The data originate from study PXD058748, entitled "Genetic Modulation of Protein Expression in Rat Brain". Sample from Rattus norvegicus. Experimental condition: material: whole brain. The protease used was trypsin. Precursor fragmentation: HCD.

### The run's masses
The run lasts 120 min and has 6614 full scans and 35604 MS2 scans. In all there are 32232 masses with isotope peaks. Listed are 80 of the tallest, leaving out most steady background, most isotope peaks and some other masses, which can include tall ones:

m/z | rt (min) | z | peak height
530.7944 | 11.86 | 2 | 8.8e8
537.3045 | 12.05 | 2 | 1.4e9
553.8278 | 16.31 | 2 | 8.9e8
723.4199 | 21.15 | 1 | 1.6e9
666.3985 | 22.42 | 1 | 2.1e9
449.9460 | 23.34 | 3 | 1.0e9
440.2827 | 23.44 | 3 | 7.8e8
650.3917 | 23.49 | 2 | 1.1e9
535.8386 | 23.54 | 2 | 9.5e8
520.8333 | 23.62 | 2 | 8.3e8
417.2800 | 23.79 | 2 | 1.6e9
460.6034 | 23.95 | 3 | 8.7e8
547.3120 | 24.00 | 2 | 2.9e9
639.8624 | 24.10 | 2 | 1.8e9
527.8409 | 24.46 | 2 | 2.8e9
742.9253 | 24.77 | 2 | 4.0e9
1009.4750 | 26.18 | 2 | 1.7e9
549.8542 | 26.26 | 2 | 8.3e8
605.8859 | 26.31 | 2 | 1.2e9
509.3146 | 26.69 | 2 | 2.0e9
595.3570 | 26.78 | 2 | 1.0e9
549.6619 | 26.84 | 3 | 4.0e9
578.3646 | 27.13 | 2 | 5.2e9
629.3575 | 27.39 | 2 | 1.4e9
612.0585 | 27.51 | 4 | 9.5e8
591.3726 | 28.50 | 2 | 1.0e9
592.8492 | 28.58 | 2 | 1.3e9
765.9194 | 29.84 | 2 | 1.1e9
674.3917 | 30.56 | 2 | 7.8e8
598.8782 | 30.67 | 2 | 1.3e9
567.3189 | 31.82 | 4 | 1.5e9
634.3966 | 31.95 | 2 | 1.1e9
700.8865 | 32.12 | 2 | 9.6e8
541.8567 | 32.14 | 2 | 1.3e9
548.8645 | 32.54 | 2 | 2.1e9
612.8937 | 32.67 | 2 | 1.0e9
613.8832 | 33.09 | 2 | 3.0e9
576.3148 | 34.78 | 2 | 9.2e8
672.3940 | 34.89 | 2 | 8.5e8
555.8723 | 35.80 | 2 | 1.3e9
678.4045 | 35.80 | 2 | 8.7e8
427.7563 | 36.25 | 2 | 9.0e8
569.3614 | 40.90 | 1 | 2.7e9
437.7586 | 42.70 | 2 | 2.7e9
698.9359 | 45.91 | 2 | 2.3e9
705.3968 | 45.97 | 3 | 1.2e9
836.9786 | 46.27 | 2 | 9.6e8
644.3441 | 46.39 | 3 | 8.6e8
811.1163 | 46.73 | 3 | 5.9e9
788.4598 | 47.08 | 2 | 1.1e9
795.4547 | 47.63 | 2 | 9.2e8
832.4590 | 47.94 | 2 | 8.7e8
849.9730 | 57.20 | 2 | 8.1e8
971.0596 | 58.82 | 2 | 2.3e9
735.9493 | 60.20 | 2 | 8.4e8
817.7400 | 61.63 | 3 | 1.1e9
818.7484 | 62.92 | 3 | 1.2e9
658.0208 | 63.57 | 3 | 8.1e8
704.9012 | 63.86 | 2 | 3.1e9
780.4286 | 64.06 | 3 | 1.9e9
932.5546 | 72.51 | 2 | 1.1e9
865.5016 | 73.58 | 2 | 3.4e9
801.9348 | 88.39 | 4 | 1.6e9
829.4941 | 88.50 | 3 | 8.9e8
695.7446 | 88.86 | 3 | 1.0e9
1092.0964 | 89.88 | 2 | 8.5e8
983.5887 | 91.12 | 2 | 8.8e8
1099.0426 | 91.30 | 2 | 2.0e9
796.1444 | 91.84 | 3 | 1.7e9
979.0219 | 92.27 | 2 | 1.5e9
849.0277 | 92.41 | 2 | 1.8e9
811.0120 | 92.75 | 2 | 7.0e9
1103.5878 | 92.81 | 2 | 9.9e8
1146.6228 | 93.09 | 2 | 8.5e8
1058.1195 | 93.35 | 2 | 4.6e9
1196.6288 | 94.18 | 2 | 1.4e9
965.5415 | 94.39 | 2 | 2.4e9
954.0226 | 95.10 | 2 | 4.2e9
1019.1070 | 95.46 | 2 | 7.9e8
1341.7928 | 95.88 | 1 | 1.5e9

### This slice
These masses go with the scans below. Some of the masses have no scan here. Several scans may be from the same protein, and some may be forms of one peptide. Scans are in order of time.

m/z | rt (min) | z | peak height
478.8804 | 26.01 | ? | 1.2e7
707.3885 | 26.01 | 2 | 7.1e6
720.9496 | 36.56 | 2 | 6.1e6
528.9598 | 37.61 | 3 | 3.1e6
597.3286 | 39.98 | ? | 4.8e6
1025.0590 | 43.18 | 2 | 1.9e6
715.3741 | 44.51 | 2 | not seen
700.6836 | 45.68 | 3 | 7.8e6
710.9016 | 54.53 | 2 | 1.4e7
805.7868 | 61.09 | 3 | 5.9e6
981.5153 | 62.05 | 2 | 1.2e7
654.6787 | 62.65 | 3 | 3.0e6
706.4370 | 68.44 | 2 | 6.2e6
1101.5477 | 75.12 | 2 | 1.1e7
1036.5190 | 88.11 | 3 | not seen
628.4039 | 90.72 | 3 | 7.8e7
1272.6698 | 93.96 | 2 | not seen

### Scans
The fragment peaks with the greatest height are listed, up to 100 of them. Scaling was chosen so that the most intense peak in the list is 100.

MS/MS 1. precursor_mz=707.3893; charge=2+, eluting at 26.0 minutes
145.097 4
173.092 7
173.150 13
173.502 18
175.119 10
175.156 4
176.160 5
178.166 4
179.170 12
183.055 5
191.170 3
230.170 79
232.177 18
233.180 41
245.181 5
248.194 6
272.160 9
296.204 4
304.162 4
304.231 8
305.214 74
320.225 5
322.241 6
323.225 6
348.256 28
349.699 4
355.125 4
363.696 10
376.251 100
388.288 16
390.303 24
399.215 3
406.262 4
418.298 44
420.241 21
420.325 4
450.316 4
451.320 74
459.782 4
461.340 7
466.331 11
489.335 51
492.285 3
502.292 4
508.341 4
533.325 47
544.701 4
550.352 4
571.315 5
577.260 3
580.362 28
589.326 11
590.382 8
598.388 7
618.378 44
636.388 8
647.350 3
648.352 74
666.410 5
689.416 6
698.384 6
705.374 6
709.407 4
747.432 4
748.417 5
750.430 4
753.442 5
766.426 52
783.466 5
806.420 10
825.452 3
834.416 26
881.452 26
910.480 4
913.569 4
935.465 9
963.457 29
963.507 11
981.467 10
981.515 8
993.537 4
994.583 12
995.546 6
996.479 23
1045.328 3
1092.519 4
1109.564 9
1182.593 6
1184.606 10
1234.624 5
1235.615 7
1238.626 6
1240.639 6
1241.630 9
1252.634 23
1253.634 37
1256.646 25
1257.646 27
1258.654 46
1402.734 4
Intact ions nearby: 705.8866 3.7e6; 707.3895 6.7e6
Shortlist:
* [+304.2071]-LDDGEEK[+304.2071] | 99%
Fragment matches: 305.214: cleaved tag, 390.303: a1, 418.298: b1, 451.320: y1, 533.325: b2, 580.362: y2, 648.352: b3, 698.384: p-H2O++, 705.374: b4, 709.407: y3, 748.417: y4-H2O, 766.426: y4, 806.420: a5, 834.416: b5, 881.452: y5, 935.465: a6, 963.457: b6, 996.479: y6

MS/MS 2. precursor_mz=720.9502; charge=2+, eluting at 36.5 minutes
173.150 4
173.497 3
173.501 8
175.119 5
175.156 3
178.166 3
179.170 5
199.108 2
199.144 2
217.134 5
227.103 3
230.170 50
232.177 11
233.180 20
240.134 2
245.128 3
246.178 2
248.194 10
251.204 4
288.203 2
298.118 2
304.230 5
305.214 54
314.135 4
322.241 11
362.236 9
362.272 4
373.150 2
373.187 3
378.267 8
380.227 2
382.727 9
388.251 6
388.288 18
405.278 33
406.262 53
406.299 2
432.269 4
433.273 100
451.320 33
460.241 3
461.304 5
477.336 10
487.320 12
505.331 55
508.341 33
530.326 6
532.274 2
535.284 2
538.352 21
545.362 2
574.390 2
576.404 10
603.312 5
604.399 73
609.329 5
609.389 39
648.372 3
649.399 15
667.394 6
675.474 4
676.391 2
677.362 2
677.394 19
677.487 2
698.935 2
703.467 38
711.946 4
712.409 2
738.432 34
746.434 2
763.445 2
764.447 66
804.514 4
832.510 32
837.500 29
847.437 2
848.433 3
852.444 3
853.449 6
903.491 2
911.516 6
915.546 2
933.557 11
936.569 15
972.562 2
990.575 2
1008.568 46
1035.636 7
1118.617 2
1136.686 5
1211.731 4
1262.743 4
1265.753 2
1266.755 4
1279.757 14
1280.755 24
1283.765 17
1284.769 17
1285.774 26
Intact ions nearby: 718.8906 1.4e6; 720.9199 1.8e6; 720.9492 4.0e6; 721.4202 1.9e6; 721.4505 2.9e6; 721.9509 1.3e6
Shortlist:
* [+304.2071]-TVVVETGK[+304.2071] | 99%
Fragment matches: 305.214: cleaved tag, 378.267: a1, 406.262: b1, 451.320: y1, 477.336: a2, 487.320: b2-H2O, 505.331: b2, 508.341: y2, 576.404: a3, 604.399: b3, 609.389: y3, 675.474: a4, 703.467: b4, 711.946: p-H2O++, 738.432: y4, 804.514: a5, 832.510: b5, 837.500: y5, 915.546: b6-H2O, 933.557: b6, 936.569: y6, 972.562: b7-H2O, 990.575: b7, 1035.636: y7

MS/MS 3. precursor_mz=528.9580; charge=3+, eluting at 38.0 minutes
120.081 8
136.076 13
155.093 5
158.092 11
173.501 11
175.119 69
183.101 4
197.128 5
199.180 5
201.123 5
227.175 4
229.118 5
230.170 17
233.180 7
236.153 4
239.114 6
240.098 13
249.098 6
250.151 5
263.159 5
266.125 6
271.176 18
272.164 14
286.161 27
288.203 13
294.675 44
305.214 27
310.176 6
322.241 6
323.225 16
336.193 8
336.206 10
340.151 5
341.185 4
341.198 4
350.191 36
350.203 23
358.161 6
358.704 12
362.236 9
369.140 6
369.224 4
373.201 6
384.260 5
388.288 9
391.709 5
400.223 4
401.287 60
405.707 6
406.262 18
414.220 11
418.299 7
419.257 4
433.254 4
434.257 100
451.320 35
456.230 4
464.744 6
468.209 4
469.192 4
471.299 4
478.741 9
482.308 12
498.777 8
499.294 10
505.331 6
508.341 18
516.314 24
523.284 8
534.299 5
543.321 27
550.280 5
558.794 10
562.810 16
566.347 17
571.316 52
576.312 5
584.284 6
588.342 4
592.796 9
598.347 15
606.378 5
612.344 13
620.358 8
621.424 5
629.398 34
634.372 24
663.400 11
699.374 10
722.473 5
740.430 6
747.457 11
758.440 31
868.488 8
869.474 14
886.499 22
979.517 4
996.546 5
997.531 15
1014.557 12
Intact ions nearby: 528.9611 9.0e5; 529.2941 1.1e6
Shortlist:
* [+304.2071]-EHQQELDILR | 99%
Fragment matches: 158.092: y1-NH3, 175.119: y1, 199.180: int IL-CO, 201.123: int LD-CO, 227.175: int IL, 229.118: int LD, 266.125: int HQ, 271.176: y2-NH3, 286.161: b2++, 288.203: y2, 305.214: cleaved tag, 340.151: int ELD-H2O, 341.185: b3-H2O++, 350.191: b3++, 358.161: int ELD, 384.260: y3-NH3, 401.287: y3, 405.707: b4-NH3++, 406.262: a1, 414.220: b4++, 434.257: b1, 478.741: b5++, 498.777: y8-H2O++, 516.314: y4, 523.284: p-NH3+++, 543.321: a2, 571.316: b2, 576.312: y9++, 584.284: b7-NH3++, 592.796: b7++, 629.398: y5, 699.374: b3, 740.430: y6-H2O, 758.440: y6, 868.488: y7-H2O, 869.474: y7-NH3, 886.499: y7, 996.546: y8-H2O, 997.531: y8-NH3, 1014.557: y8

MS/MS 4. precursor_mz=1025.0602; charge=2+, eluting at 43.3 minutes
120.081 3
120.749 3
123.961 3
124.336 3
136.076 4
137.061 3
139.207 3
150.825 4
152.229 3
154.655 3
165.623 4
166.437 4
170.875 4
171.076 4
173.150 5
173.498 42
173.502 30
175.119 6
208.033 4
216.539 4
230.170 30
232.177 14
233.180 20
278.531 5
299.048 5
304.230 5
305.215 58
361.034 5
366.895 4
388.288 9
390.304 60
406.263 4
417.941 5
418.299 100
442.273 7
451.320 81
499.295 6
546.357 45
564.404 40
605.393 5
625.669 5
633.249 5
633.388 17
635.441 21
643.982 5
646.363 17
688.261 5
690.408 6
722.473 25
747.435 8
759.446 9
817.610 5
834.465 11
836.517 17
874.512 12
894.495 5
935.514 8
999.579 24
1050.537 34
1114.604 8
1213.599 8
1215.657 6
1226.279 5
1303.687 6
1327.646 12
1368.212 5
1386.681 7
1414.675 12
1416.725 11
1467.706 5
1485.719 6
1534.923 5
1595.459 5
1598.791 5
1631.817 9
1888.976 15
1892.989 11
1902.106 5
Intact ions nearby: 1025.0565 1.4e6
Shortlist:
* [+304.2071]-IQSGGSTDYNSALK[+304.2071] | 99%
Fragment matches: 136.076: Imm-Y, 305.215: cleaved tag, 390.304: a1, 418.299: b1, 451.320: y1, 546.357: b2, 564.404: y2, 605.393: a3, 633.388: b3, 635.441: y3, 690.408: b4, 722.473: y4, 747.435: b5, 834.465: b6, 836.517: y5, 935.514: b7, 999.579: y6, 1050.537: b8, 1114.604: y7, 1213.599: b9, 1215.657: y8, 1327.646: b10, 1386.681: a11, 1414.675: b11, 1416.725: y11, 1467.706: b12-H2O, 1485.719: b12, 1598.791: b13, 1631.817: y13

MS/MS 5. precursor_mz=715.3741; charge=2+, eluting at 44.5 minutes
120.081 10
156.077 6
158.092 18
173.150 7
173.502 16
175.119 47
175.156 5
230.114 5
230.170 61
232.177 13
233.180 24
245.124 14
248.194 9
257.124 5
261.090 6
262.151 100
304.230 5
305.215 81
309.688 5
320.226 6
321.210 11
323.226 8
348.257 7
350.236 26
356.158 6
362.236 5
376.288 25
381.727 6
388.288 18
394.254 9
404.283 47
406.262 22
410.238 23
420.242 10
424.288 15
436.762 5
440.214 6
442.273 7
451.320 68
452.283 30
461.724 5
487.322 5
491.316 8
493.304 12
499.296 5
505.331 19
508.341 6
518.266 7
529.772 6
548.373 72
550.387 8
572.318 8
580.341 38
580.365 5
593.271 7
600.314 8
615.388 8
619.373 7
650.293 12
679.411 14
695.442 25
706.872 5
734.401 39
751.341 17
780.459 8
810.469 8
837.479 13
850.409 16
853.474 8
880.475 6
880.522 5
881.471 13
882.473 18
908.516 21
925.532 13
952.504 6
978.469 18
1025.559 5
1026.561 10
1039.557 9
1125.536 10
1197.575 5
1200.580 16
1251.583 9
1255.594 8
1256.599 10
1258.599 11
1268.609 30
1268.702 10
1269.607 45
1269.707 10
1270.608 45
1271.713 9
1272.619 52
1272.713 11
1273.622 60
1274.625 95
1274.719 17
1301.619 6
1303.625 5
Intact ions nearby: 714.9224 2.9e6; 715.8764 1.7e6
Shortlist:
* [+304.2071]-FQVTGAMESR | 99%
Fragment matches: 120.081: Imm-F, 158.092: y1-NH3, 175.119: y1, 230.114: int TGA, 245.124: y2-NH3, 262.151: y2, 305.215: cleaved tag, 424.288: a1, 452.283: b1, 580.341: b2, 593.271: y5, 650.293: y6, 679.411: b3, 751.341: y7, 780.459: b4, 837.479: b5, 850.409: y8, 880.522: a6, 908.516: b6, 978.469: y9, 1039.557: b7

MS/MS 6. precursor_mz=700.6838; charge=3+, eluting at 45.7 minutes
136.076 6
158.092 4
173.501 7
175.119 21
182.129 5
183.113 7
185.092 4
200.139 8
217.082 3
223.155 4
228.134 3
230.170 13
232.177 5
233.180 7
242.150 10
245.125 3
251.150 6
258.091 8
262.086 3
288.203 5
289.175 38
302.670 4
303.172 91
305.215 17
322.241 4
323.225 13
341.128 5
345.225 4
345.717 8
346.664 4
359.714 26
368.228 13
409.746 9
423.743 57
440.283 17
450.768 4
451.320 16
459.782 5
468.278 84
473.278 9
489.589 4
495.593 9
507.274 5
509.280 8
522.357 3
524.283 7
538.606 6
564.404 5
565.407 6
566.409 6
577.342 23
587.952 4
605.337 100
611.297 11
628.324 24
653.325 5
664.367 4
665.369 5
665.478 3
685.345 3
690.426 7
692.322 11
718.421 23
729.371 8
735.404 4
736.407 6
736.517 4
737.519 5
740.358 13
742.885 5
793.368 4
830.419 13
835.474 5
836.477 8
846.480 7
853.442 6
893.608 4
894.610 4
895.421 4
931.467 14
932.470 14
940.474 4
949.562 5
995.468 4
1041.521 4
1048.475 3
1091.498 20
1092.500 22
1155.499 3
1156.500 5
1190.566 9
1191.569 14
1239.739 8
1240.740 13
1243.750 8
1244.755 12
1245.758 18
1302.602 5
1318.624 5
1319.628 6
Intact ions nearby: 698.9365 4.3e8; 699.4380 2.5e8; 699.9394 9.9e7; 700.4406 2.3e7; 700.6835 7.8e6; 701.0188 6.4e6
Shortlist:
* [+304.2071]-YHIQVC[+57.0215]TTTPC[+57.0215]M[+15.9949]LR | 99%
Fragment matches: 136.076: Imm-Y, 158.092: y1-NH3, 175.119: y1, 200.139: int QV-CO, 223.155: int HI-CO, 228.134: int QV, 242.150: int IQ, 251.150: int HI, 258.091: int PC[+57.0215], 262.086: int C[+57.0215]T, 288.203: y2, 303.172: b2++, 305.215: cleaved tag, 346.664: y5++, 359.714: b3++, 423.743: b4++, 440.283: a1, 468.278: b1, 473.278: b5++, 577.342: a2, 605.337: b2, 628.324: y5-CH4SO, 690.426: a3, 692.322: y5, 718.421: b3, 729.371: y6-CH4SO, 793.368: y6, 830.419: y7-CH4SO, 846.480: b4, 931.467: y8-CH4SO, 932.470: y8-CH4SO isotope, 995.468: y8, 1091.498: y9-CH4SO, 1092.500: y9-CH4SO isotope, 1155.499: y9, 1156.500: y9 isotope, 1190.566: y10-CH4SO, 1318.624: y11-CH4SO, 1319.628: y11-CH4SO isotope

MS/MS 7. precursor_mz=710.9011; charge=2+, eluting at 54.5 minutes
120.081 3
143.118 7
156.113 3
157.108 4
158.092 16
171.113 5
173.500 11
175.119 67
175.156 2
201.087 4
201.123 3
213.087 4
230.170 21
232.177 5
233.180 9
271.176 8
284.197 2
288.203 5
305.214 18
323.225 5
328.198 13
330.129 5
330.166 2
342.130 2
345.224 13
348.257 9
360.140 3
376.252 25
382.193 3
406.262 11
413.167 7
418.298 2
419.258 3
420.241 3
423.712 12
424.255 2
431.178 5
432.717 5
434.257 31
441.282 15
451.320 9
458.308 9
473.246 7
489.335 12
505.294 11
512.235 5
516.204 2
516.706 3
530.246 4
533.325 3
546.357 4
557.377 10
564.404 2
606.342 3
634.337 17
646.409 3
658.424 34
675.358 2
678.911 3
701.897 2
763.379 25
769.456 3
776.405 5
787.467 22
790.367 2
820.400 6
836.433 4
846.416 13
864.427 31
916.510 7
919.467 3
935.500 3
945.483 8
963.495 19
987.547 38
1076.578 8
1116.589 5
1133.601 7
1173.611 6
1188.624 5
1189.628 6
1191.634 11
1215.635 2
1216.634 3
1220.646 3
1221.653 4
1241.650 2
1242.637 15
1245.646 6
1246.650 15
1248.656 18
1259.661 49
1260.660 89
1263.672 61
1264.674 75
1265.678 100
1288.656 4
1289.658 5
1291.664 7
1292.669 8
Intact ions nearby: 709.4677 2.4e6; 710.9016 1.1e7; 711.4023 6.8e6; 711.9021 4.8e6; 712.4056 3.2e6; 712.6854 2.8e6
Shortlist:
* [+304.2071]-EAEETVLGLR | 99%
Fragment matches: 157.108: y1-H2O, 158.092: y1-NH3, 175.119: y1, 271.176: y2-NH3, 284.197: int LGL, 288.203: y2, 305.214: cleaved tag, 328.198: y3-NH3, 330.129: int AEE, 330.166: int ETV, 342.130: int EET-H2O, 345.224: y3, 360.140: int EET, 406.262: a1, 431.178: int AEET, 434.257: b1, 441.282: y4-NH3, 458.308: y4, 505.294: b2, 557.377: y5, 606.342: a3, 634.337: b3, 658.424: y6, 701.897: p-H2O++, 763.379: b4, 769.456: y7-H2O, 787.467: y7, 836.433: a5, 846.416: b5-H2O, 864.427: b5, 916.510: y8, 935.500: a6, 945.483: b6-H2O, 963.495: b6, 987.547: y9, 1076.578: b7, 1133.601: b8

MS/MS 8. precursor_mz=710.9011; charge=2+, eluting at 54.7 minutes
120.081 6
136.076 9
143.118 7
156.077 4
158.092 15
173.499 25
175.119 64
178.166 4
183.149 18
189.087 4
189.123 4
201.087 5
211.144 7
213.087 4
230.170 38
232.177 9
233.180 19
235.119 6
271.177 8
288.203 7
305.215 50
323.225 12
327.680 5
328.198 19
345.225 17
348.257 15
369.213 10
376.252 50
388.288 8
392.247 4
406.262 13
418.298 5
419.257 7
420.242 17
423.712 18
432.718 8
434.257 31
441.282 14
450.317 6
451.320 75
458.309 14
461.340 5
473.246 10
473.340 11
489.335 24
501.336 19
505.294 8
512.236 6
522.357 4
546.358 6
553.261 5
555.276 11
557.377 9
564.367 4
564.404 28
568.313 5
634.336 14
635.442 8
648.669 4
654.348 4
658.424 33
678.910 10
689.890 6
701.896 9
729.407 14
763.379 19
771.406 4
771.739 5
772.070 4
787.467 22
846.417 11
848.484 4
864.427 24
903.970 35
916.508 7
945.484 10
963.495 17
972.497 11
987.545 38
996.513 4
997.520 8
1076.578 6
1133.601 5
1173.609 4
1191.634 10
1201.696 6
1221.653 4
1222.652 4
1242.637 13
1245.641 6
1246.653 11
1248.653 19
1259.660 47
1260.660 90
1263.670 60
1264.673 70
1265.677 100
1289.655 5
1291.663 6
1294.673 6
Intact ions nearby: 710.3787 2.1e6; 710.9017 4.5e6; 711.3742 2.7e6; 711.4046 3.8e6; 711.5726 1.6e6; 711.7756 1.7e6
The same precursor as scan 7 and at about the same time. Recurring here: that scan's y2, y3, y4, y5, y6, y7, y8 and y9.
Shortlist:
* [+304.2071]-EAEETVLGLR | 99%
Fragment matches: 158.092: y1-NH3, 175.119: y1, 271.177: y2-NH3, 288.203: y2, 305.215: cleaved tag, 328.198: y3-NH3, 345.225: y3, 406.262: a1, 434.257: b1, 441.282: y4-NH3, 458.309: y4, 505.294: b2, 557.377: y5, 634.336: b3, 658.424: y6, 701.896: p-H2O++, 763.379: b4, 787.467: y7, 846.417: b5-H2O, 864.427: b5, 916.508: y8, 945.484: b6-H2O, 963.495: b6, 987.545: y9, 1076.578: b7, 1133.601: b8

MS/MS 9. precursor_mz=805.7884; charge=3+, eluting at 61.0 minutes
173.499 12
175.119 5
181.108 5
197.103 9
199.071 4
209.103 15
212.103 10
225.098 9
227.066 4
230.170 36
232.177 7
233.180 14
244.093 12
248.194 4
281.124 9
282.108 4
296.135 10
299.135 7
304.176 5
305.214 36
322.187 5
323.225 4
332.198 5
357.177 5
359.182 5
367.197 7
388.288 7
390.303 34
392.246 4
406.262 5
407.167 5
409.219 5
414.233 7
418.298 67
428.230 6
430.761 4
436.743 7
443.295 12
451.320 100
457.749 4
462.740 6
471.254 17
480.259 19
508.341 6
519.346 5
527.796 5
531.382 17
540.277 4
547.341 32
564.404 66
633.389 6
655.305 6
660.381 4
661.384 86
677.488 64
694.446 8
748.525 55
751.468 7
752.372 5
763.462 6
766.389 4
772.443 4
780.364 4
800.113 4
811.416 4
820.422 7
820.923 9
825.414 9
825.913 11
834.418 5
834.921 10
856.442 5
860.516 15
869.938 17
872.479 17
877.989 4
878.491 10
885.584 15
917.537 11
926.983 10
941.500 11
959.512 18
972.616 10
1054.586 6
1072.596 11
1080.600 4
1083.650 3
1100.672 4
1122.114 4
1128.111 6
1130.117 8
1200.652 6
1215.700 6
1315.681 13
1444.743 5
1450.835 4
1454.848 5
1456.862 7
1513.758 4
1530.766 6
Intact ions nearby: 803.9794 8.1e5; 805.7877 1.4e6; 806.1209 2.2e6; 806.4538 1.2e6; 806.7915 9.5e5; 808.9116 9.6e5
Shortlist:
* [+304.2071]-IENPNSLQDQSHALLK[+304.2071] | 99%
Fragment matches: 181.108: int HA-CO, 197.103: int SH-CO, 209.103: int HA, 212.103: int NP, 225.098: int SH, 244.093: int EN, 281.124: int PNS-H2O, 296.135: int SHA, 299.135: int PNS, 305.214: cleaved tag, 322.187: int HAL, 357.177: int LQD, 390.303: a1, 409.219: int SHAL, 418.298: b1, 443.295: y5++, 451.320: y1, 519.346: a2, 540.277: int PNSLQ, 547.341: b2, 564.404: y2, 633.389: a3, 655.305: int PNSLQD, 661.384: b3, 677.488: y3, 748.525: y4, 772.443: y11++, 800.113: p-NH3+++, 825.414: b12-H2O++, 825.913: b12-NH3++, 834.418: b12++, 834.921: b12++ isotope, 869.938: b13++, 872.479: b5, 877.989: y13++, 885.584: y5, 941.500: b6-H2O, 959.512: b6, 972.616: y6, 1054.586: b7-H2O, 1072.596: b7, 1083.650: y7-NH3, 1100.672: y7, 1200.652: b8, 1215.700: y8, 1315.681: b9, 1513.758: b11-NH3, 1530.766: b11

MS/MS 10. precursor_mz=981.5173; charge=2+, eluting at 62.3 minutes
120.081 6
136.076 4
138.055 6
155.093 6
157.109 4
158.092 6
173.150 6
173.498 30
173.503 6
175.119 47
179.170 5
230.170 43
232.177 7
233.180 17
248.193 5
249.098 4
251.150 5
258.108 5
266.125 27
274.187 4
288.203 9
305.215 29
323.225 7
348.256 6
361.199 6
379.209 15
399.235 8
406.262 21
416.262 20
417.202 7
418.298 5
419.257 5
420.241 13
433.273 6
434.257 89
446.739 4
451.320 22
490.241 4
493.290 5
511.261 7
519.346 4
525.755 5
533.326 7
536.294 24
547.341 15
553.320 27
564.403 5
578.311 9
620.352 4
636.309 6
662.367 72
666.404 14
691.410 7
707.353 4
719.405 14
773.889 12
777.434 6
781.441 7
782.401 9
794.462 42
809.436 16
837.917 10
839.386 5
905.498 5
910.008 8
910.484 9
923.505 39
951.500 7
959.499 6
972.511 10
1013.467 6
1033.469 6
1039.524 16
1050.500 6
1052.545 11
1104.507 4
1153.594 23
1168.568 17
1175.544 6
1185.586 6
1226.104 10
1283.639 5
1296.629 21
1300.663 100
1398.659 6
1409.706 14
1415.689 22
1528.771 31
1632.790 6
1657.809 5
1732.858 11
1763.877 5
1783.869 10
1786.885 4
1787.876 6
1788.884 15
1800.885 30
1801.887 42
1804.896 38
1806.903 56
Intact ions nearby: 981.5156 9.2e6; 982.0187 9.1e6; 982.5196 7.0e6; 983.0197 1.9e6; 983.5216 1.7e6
Shortlist:
* [+304.2071]-ELDFTEEQIHQIR | 99%
Fragment matches: 120.081: Imm-F, 157.109: y1-H2O, 158.092: y1-NH3, 175.119: y1, 251.150: int IH, 258.108: int EQ, 266.125: int HQ, 288.203: y2, 305.215: cleaved tag, 379.209: int QIH, 399.235: y3-NH3, 406.262: a1, 416.262: y3, 434.257: b1, 519.346: a2, 536.294: y4-NH3, 547.341: b2, 553.320: y4, 662.367: b3, 666.404: y5, 773.889: b10++, 777.434: y6-NH3, 781.441: a4, 794.462: y6, 809.436: b4, 837.917: b11++, 905.498: y7-H2O, 910.484: b5, 923.505: y7, 972.511: p-H2O++, 1039.524: b6, 1052.545: y8, 1153.594: y9, 1168.568: b7, 1283.639: y10-NH3, 1296.629: b8, 1300.663: y10, 1398.659: y11-NH3, 1409.706: b9, 1415.689: y11, 1528.771: y12, 1657.809: b11-NH3

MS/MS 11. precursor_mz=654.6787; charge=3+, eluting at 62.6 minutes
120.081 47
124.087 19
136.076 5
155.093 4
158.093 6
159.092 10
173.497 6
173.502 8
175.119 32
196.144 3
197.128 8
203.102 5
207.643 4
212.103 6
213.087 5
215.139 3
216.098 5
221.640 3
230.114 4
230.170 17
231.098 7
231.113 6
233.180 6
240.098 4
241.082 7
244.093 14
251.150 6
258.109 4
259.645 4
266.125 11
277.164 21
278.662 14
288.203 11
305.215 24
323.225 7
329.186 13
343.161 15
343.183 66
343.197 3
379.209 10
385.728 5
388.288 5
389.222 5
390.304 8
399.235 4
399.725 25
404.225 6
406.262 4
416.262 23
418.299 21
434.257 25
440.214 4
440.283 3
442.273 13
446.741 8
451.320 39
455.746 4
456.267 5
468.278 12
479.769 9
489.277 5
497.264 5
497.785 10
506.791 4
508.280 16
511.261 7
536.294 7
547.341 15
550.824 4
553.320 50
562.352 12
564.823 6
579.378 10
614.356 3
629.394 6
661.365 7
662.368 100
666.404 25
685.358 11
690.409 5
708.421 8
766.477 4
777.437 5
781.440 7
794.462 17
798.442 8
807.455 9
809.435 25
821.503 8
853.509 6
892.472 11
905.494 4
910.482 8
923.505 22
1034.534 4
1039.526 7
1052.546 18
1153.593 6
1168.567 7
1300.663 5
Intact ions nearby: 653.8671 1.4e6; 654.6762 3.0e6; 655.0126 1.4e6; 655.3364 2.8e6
Same neutral mass as scan 10, at another charge and at about the same time. The peaks in common include scan 10's y3, y4, y5, y6, y7, y8, y9 and y10.
Shortlist:
* [+304.2071]-ELDFTEEQIHQIR | 99%
Fragment matches: 120.081: Imm-F, 158.093: y1-NH3, 175.119: y1, 203.102: int TE-CO, 213.087: int TE-H2O, 230.114: int EQ-CO, 231.098: int TE, 240.098: int EQ-H2O, 251.150: int IH, 258.109: int EQ, 266.125: int HQ, 277.164: y4++, 288.203: y2, 305.215: cleaved tag, 379.209: int QIH, 389.222: y6-NH3++, 399.235: y3-NH3, 406.262: a1, 416.262: y3, 434.257: b1, 536.294: y4-NH3, 547.341: b2, 553.320: y4, 662.368: b3, 666.404: y5, 777.437: y6-NH3, 781.440: a4, 794.462: y6, 809.435: b4, 892.472: b5-H2O, 905.494: y7-H2O, 910.482: b5, 923.505: y7, 1034.534: y8-H2O, 1039.526: b6, 1052.546: y8, 1153.593: y9, 1168.567: b7, 1300.663: y10

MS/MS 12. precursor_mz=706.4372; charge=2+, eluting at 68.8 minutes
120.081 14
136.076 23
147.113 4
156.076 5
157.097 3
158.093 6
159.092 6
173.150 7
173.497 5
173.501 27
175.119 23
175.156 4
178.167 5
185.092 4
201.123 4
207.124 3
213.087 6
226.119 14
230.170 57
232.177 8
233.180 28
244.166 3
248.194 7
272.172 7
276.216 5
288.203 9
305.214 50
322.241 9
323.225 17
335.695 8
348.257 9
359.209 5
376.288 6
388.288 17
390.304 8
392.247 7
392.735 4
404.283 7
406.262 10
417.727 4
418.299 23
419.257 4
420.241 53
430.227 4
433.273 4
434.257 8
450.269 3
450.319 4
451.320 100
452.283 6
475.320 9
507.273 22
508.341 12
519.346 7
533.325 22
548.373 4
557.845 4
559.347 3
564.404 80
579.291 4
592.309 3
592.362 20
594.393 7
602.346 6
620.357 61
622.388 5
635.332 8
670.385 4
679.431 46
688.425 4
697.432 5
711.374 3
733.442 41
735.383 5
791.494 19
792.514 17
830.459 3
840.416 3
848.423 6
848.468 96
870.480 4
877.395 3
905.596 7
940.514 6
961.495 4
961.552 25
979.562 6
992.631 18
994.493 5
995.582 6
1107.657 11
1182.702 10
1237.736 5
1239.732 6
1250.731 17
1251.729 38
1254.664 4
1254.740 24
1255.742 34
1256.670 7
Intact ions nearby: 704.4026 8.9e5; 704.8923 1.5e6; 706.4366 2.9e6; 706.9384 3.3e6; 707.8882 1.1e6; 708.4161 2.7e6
Shortlist:
* [+304.2071]-DSILDIK[+304.2071] | 30%
* [+304.2071]-DSLIDLK[+304.2071] | 30%
* [+304.2071]-DSLLDIK[+304.2071] | 30%
The I/L forms fit the peaks equally well.
Fragment matches (first sequence): 201.123: int SI, 305.214: cleaved tag, 392.247: a1, 420.241: b1, 451.320: y1, 507.273: b2, 564.404: y2, 592.362: a3, 602.346: b3-H2O, 620.357: b3, 679.431: y3, 697.432: p-H2O++, 733.442: b4, 792.514: y4, 830.459: b5-H2O, 848.468: b5, 905.596: y5, 961.552: b6, 992.631: y6

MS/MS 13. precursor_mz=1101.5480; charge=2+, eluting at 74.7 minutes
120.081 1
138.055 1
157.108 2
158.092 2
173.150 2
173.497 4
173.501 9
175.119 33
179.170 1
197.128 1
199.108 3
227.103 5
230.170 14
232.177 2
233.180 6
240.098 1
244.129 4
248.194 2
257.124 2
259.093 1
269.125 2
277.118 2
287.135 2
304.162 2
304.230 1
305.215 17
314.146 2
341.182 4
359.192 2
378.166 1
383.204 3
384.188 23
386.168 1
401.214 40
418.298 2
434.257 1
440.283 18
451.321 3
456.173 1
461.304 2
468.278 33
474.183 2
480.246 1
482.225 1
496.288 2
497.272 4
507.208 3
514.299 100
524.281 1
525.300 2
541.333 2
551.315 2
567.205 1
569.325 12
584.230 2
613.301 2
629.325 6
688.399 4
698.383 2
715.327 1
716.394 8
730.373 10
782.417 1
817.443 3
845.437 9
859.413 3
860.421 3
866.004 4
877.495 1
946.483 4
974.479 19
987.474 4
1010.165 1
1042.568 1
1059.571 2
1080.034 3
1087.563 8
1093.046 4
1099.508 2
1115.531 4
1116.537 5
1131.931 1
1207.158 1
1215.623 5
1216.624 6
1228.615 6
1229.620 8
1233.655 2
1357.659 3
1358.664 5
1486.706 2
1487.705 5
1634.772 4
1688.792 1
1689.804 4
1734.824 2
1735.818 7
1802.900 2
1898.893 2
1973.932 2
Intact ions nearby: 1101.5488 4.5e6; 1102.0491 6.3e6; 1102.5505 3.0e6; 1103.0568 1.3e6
Shortlist:
* [+304.2071]-YTFEEIQQETDIPER | 99%
Fragment matches: 120.081: Imm-F, 157.108: y1-H2O, 158.092: y1-NH3, 175.119: y1, 199.108: int PE-CO, 227.103: int PE, 257.124: int QQ, 259.093: int EE, 277.118: int FE, 287.135: y2-NH3, 304.162: y2, 305.215: cleaved tag, 378.166: int TFE, 383.204: y3-H2O, 384.188: y3-NH3, 386.168: int QQE, 401.214: y3, 440.283: a1, 468.278: b1, 474.183: int QETD, 496.288: y4-H2O, 497.272: y4-NH3, 507.208: int TFEE, 514.299: y4, 541.333: a2, 551.315: b2-H2O, 569.325: b2, 629.325: y5, 688.399: a3, 698.383: b3-H2O, 716.394: b3, 730.373: y6, 817.443: a4, 845.437: b4, 859.413: y7, 860.421: y7 isotope, 946.483: a5, 974.479: b5, 987.474: y8, 1059.571: a6, 1087.563: b6, 1115.531: y9, 1116.537: y9 isotope, 1215.623: b7, 1216.624: b7 isotope, 1228.615: y10, 1229.620: y10 isotope, 1357.659: y11, 1486.706: y12, 1688.792: b11, 1734.824: y14

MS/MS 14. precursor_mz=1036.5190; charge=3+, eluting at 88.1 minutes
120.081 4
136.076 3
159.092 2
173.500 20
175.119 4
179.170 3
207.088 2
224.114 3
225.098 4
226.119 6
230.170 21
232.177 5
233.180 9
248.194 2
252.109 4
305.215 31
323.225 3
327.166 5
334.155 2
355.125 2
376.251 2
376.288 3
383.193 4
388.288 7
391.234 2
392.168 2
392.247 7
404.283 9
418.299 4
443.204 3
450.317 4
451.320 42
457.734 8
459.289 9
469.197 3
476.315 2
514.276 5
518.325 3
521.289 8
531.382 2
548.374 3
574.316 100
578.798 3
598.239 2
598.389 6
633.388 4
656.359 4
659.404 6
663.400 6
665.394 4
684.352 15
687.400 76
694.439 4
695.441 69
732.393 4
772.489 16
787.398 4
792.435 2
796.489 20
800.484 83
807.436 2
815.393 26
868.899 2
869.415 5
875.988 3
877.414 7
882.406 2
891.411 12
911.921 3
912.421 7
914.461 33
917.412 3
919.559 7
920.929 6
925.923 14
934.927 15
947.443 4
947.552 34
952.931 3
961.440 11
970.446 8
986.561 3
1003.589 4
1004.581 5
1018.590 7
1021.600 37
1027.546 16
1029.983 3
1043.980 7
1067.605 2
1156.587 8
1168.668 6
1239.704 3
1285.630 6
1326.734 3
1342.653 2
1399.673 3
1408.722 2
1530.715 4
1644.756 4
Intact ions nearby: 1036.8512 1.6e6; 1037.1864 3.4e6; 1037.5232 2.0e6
Shortlist:
* [+304.2071]-SEYMVIEEGGMNHSAFPQTPFK[+304.2071] | 99%
Fragment matches: 120.081: Imm-F, 136.076: Imm-Y, 305.215: cleaved tag, 327.166: int PQT, 392.247: b1, 443.204: int HSAF, 451.320: y1, 521.289: b2, 598.389: y2, 656.359: a3, 684.352: b3, 695.441: y3, 787.398: a4, 796.489: y4, 815.393: b4, 882.406: b13-H2O++, 891.411: b13++, 914.461: b5, 925.923: b14-H2O++, 934.927: b14++, 961.440: b15-H2O++, 970.446: b15++, 1003.589: y6-H2O, 1004.581: y6-NH3, 1021.600: y6, 1027.546: b6, 1043.980: b16++, 1156.587: b7, 1168.668: y7, 1239.704: y8, 1285.630: b8, 1326.734: y9, 1342.653: b9, 1399.673: b10, 1530.715: b11, 1644.756: b12

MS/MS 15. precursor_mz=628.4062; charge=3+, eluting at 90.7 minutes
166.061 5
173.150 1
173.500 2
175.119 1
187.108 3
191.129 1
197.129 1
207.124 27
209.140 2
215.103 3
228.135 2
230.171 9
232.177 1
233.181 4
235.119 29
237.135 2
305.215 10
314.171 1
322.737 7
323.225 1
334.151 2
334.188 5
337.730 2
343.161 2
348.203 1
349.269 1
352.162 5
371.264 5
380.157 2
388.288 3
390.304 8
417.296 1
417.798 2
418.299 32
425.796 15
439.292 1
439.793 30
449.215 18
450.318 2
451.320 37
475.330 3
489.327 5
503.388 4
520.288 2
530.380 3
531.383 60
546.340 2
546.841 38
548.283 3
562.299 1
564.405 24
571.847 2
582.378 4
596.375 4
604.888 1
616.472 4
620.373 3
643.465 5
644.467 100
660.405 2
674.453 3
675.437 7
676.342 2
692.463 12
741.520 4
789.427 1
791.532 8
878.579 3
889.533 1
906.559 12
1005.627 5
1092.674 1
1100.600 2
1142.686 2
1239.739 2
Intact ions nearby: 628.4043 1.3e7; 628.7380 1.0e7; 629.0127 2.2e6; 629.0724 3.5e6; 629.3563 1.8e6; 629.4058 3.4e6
Shortlist:
* [+304.2071]-LILPHVDVQLK[+304.2071] | 99%
Fragment matches: 187.108: int VD-CO, 207.124: int PH-CO, 209.140: int HV-CO, 215.103: int VD, 228.135: int VQ, 235.119: int PH, 237.135: int HV, 305.215: cleaved tag, 314.171: int VDV, 334.188: int PHV, 343.161: int DVQ, 348.203: int LPH, 352.162: int HVD, 390.304: a1, 418.299: b1, 439.793: b5++, 449.215: int PHVD, 451.320: y1, 489.327: b6++, 503.388: a2, 531.383: b2, 546.841: b7++, 548.283: int PHVDV, 564.405: y2, 571.847: y7++, 596.375: b8++, 616.472: a3, 620.373: y8++, 644.467: b3, 660.405: b9++, 674.453: y3-H2O, 675.437: y3-NH3, 676.342: int PHVDVQ, 692.463: y3, 741.520: b4, 791.532: y4, 878.579: b5, 889.533: y5-NH3, 906.559: y5, 1005.627: y6, 1092.674: b7, 1142.686: y7, 1239.739: y8

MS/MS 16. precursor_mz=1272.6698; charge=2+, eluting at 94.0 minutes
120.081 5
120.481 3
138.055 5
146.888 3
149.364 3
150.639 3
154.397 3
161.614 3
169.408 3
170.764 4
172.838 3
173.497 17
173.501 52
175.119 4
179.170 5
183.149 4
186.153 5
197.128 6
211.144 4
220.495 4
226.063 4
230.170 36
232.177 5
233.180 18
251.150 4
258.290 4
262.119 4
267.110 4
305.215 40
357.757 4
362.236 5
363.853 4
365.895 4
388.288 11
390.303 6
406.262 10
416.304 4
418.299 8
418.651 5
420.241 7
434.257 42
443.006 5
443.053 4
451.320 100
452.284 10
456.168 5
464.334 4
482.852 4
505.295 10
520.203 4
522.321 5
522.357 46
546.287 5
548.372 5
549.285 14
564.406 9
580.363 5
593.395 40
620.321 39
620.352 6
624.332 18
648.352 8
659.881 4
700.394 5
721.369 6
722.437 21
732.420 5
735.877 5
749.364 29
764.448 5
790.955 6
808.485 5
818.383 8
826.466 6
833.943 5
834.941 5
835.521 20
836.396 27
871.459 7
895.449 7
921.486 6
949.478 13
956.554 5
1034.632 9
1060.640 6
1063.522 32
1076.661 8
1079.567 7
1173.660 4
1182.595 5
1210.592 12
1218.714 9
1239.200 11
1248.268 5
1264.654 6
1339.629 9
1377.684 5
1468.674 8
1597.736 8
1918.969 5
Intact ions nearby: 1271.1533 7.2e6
Shortlist:
* [+304.2071]-EADESLNFEEQILEAAK[+304.2071] | 99%
Fragment matches: 120.081: Imm-F, 262.119: int NF, 305.215: cleaved tag, 406.262: a1, 434.257: b1, 451.320: y1, 505.295: b2, 520.203: int NFEE, 522.357: y2, 593.395: y3, 620.321: b3, 721.369: a4, 722.437: y4, 749.364: b4, 818.383: b5-H2O, 835.521: y5, 836.396: b5, 921.486: a6, 949.478: b6, 1063.522: b7, 1076.661: y7, 1182.595: a8, 1210.592: b8, 1339.629: b9, 1468.674: b10

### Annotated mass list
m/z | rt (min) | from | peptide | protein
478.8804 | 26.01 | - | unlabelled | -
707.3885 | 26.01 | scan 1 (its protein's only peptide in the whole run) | [+304.2071]-LDDGEEK[+304.2071] | Ppfia4 (rests on one peptide)
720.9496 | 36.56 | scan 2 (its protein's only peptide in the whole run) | [+304.2071]-TVVVETGK[+304.2071] | Tox4 (rests on one peptide)
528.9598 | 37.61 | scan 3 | [+304.2071]-EHQQELDILR | Golga4
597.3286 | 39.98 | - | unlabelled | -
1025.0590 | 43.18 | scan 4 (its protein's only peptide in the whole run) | [+304.2071]-IQSGGSTDYNSALK[+304.2071] | Ig-like domain-containing protein (A0ABK0LNM9) (rests on one peptide)
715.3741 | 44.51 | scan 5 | [+304.2071]-FQVTGAMESR | Ank2
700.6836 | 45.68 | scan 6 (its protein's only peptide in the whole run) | [+304.2071]-YHIQVC[+57.0215]TTTPC[+57.0215]M[+15.9949]LR | Ndufv2 (rests on one peptide)
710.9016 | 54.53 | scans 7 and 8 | [+304.2071]-EAEETVLGLR | Golga4
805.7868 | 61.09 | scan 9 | [+304.2071]-IENPNSLQDQSHALLK[+304.2071] | Ank2
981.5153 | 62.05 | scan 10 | [+304.2071]-ELDFTEEQIHQIR | Ank2
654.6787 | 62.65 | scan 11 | [+304.2071]-ELDFTEEQIHQIR | Ank2
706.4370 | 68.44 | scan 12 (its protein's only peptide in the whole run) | [+304.2071]-DSILDIK[+304.2071] (I or L uncertain) | Mdn1 (rests on one peptide)
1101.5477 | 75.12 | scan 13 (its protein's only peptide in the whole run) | [+304.2071]-YTFEEIQQETDIPER | Cul3 (rests on one peptide)
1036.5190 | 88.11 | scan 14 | [+304.2071]-SEYMVIEEGGMNHSAFPQTPFK[+304.2071] | Kcna3
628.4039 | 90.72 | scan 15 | [+304.2071]-LILPHVDVQLK[+304.2071] | Idh2
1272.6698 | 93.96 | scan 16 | [+304.2071]-EADESLNFEEQILEAAK[+304.2071] | Tln1

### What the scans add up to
- Scans 3, 7 and 8: 2 peptides of Golgin subfamily A member 4 (Golga4, Q5U4E6). These scans cover residues 1616-1625 and 1991-2000 of its 2259 residues.
- Scans 5, 9, 10 and 11: 3 peptides of Ankyrin 2 (Ank2, F1M5N3). These scans cover residues 2012-2021 and 3545-3573 of its 4017 residues.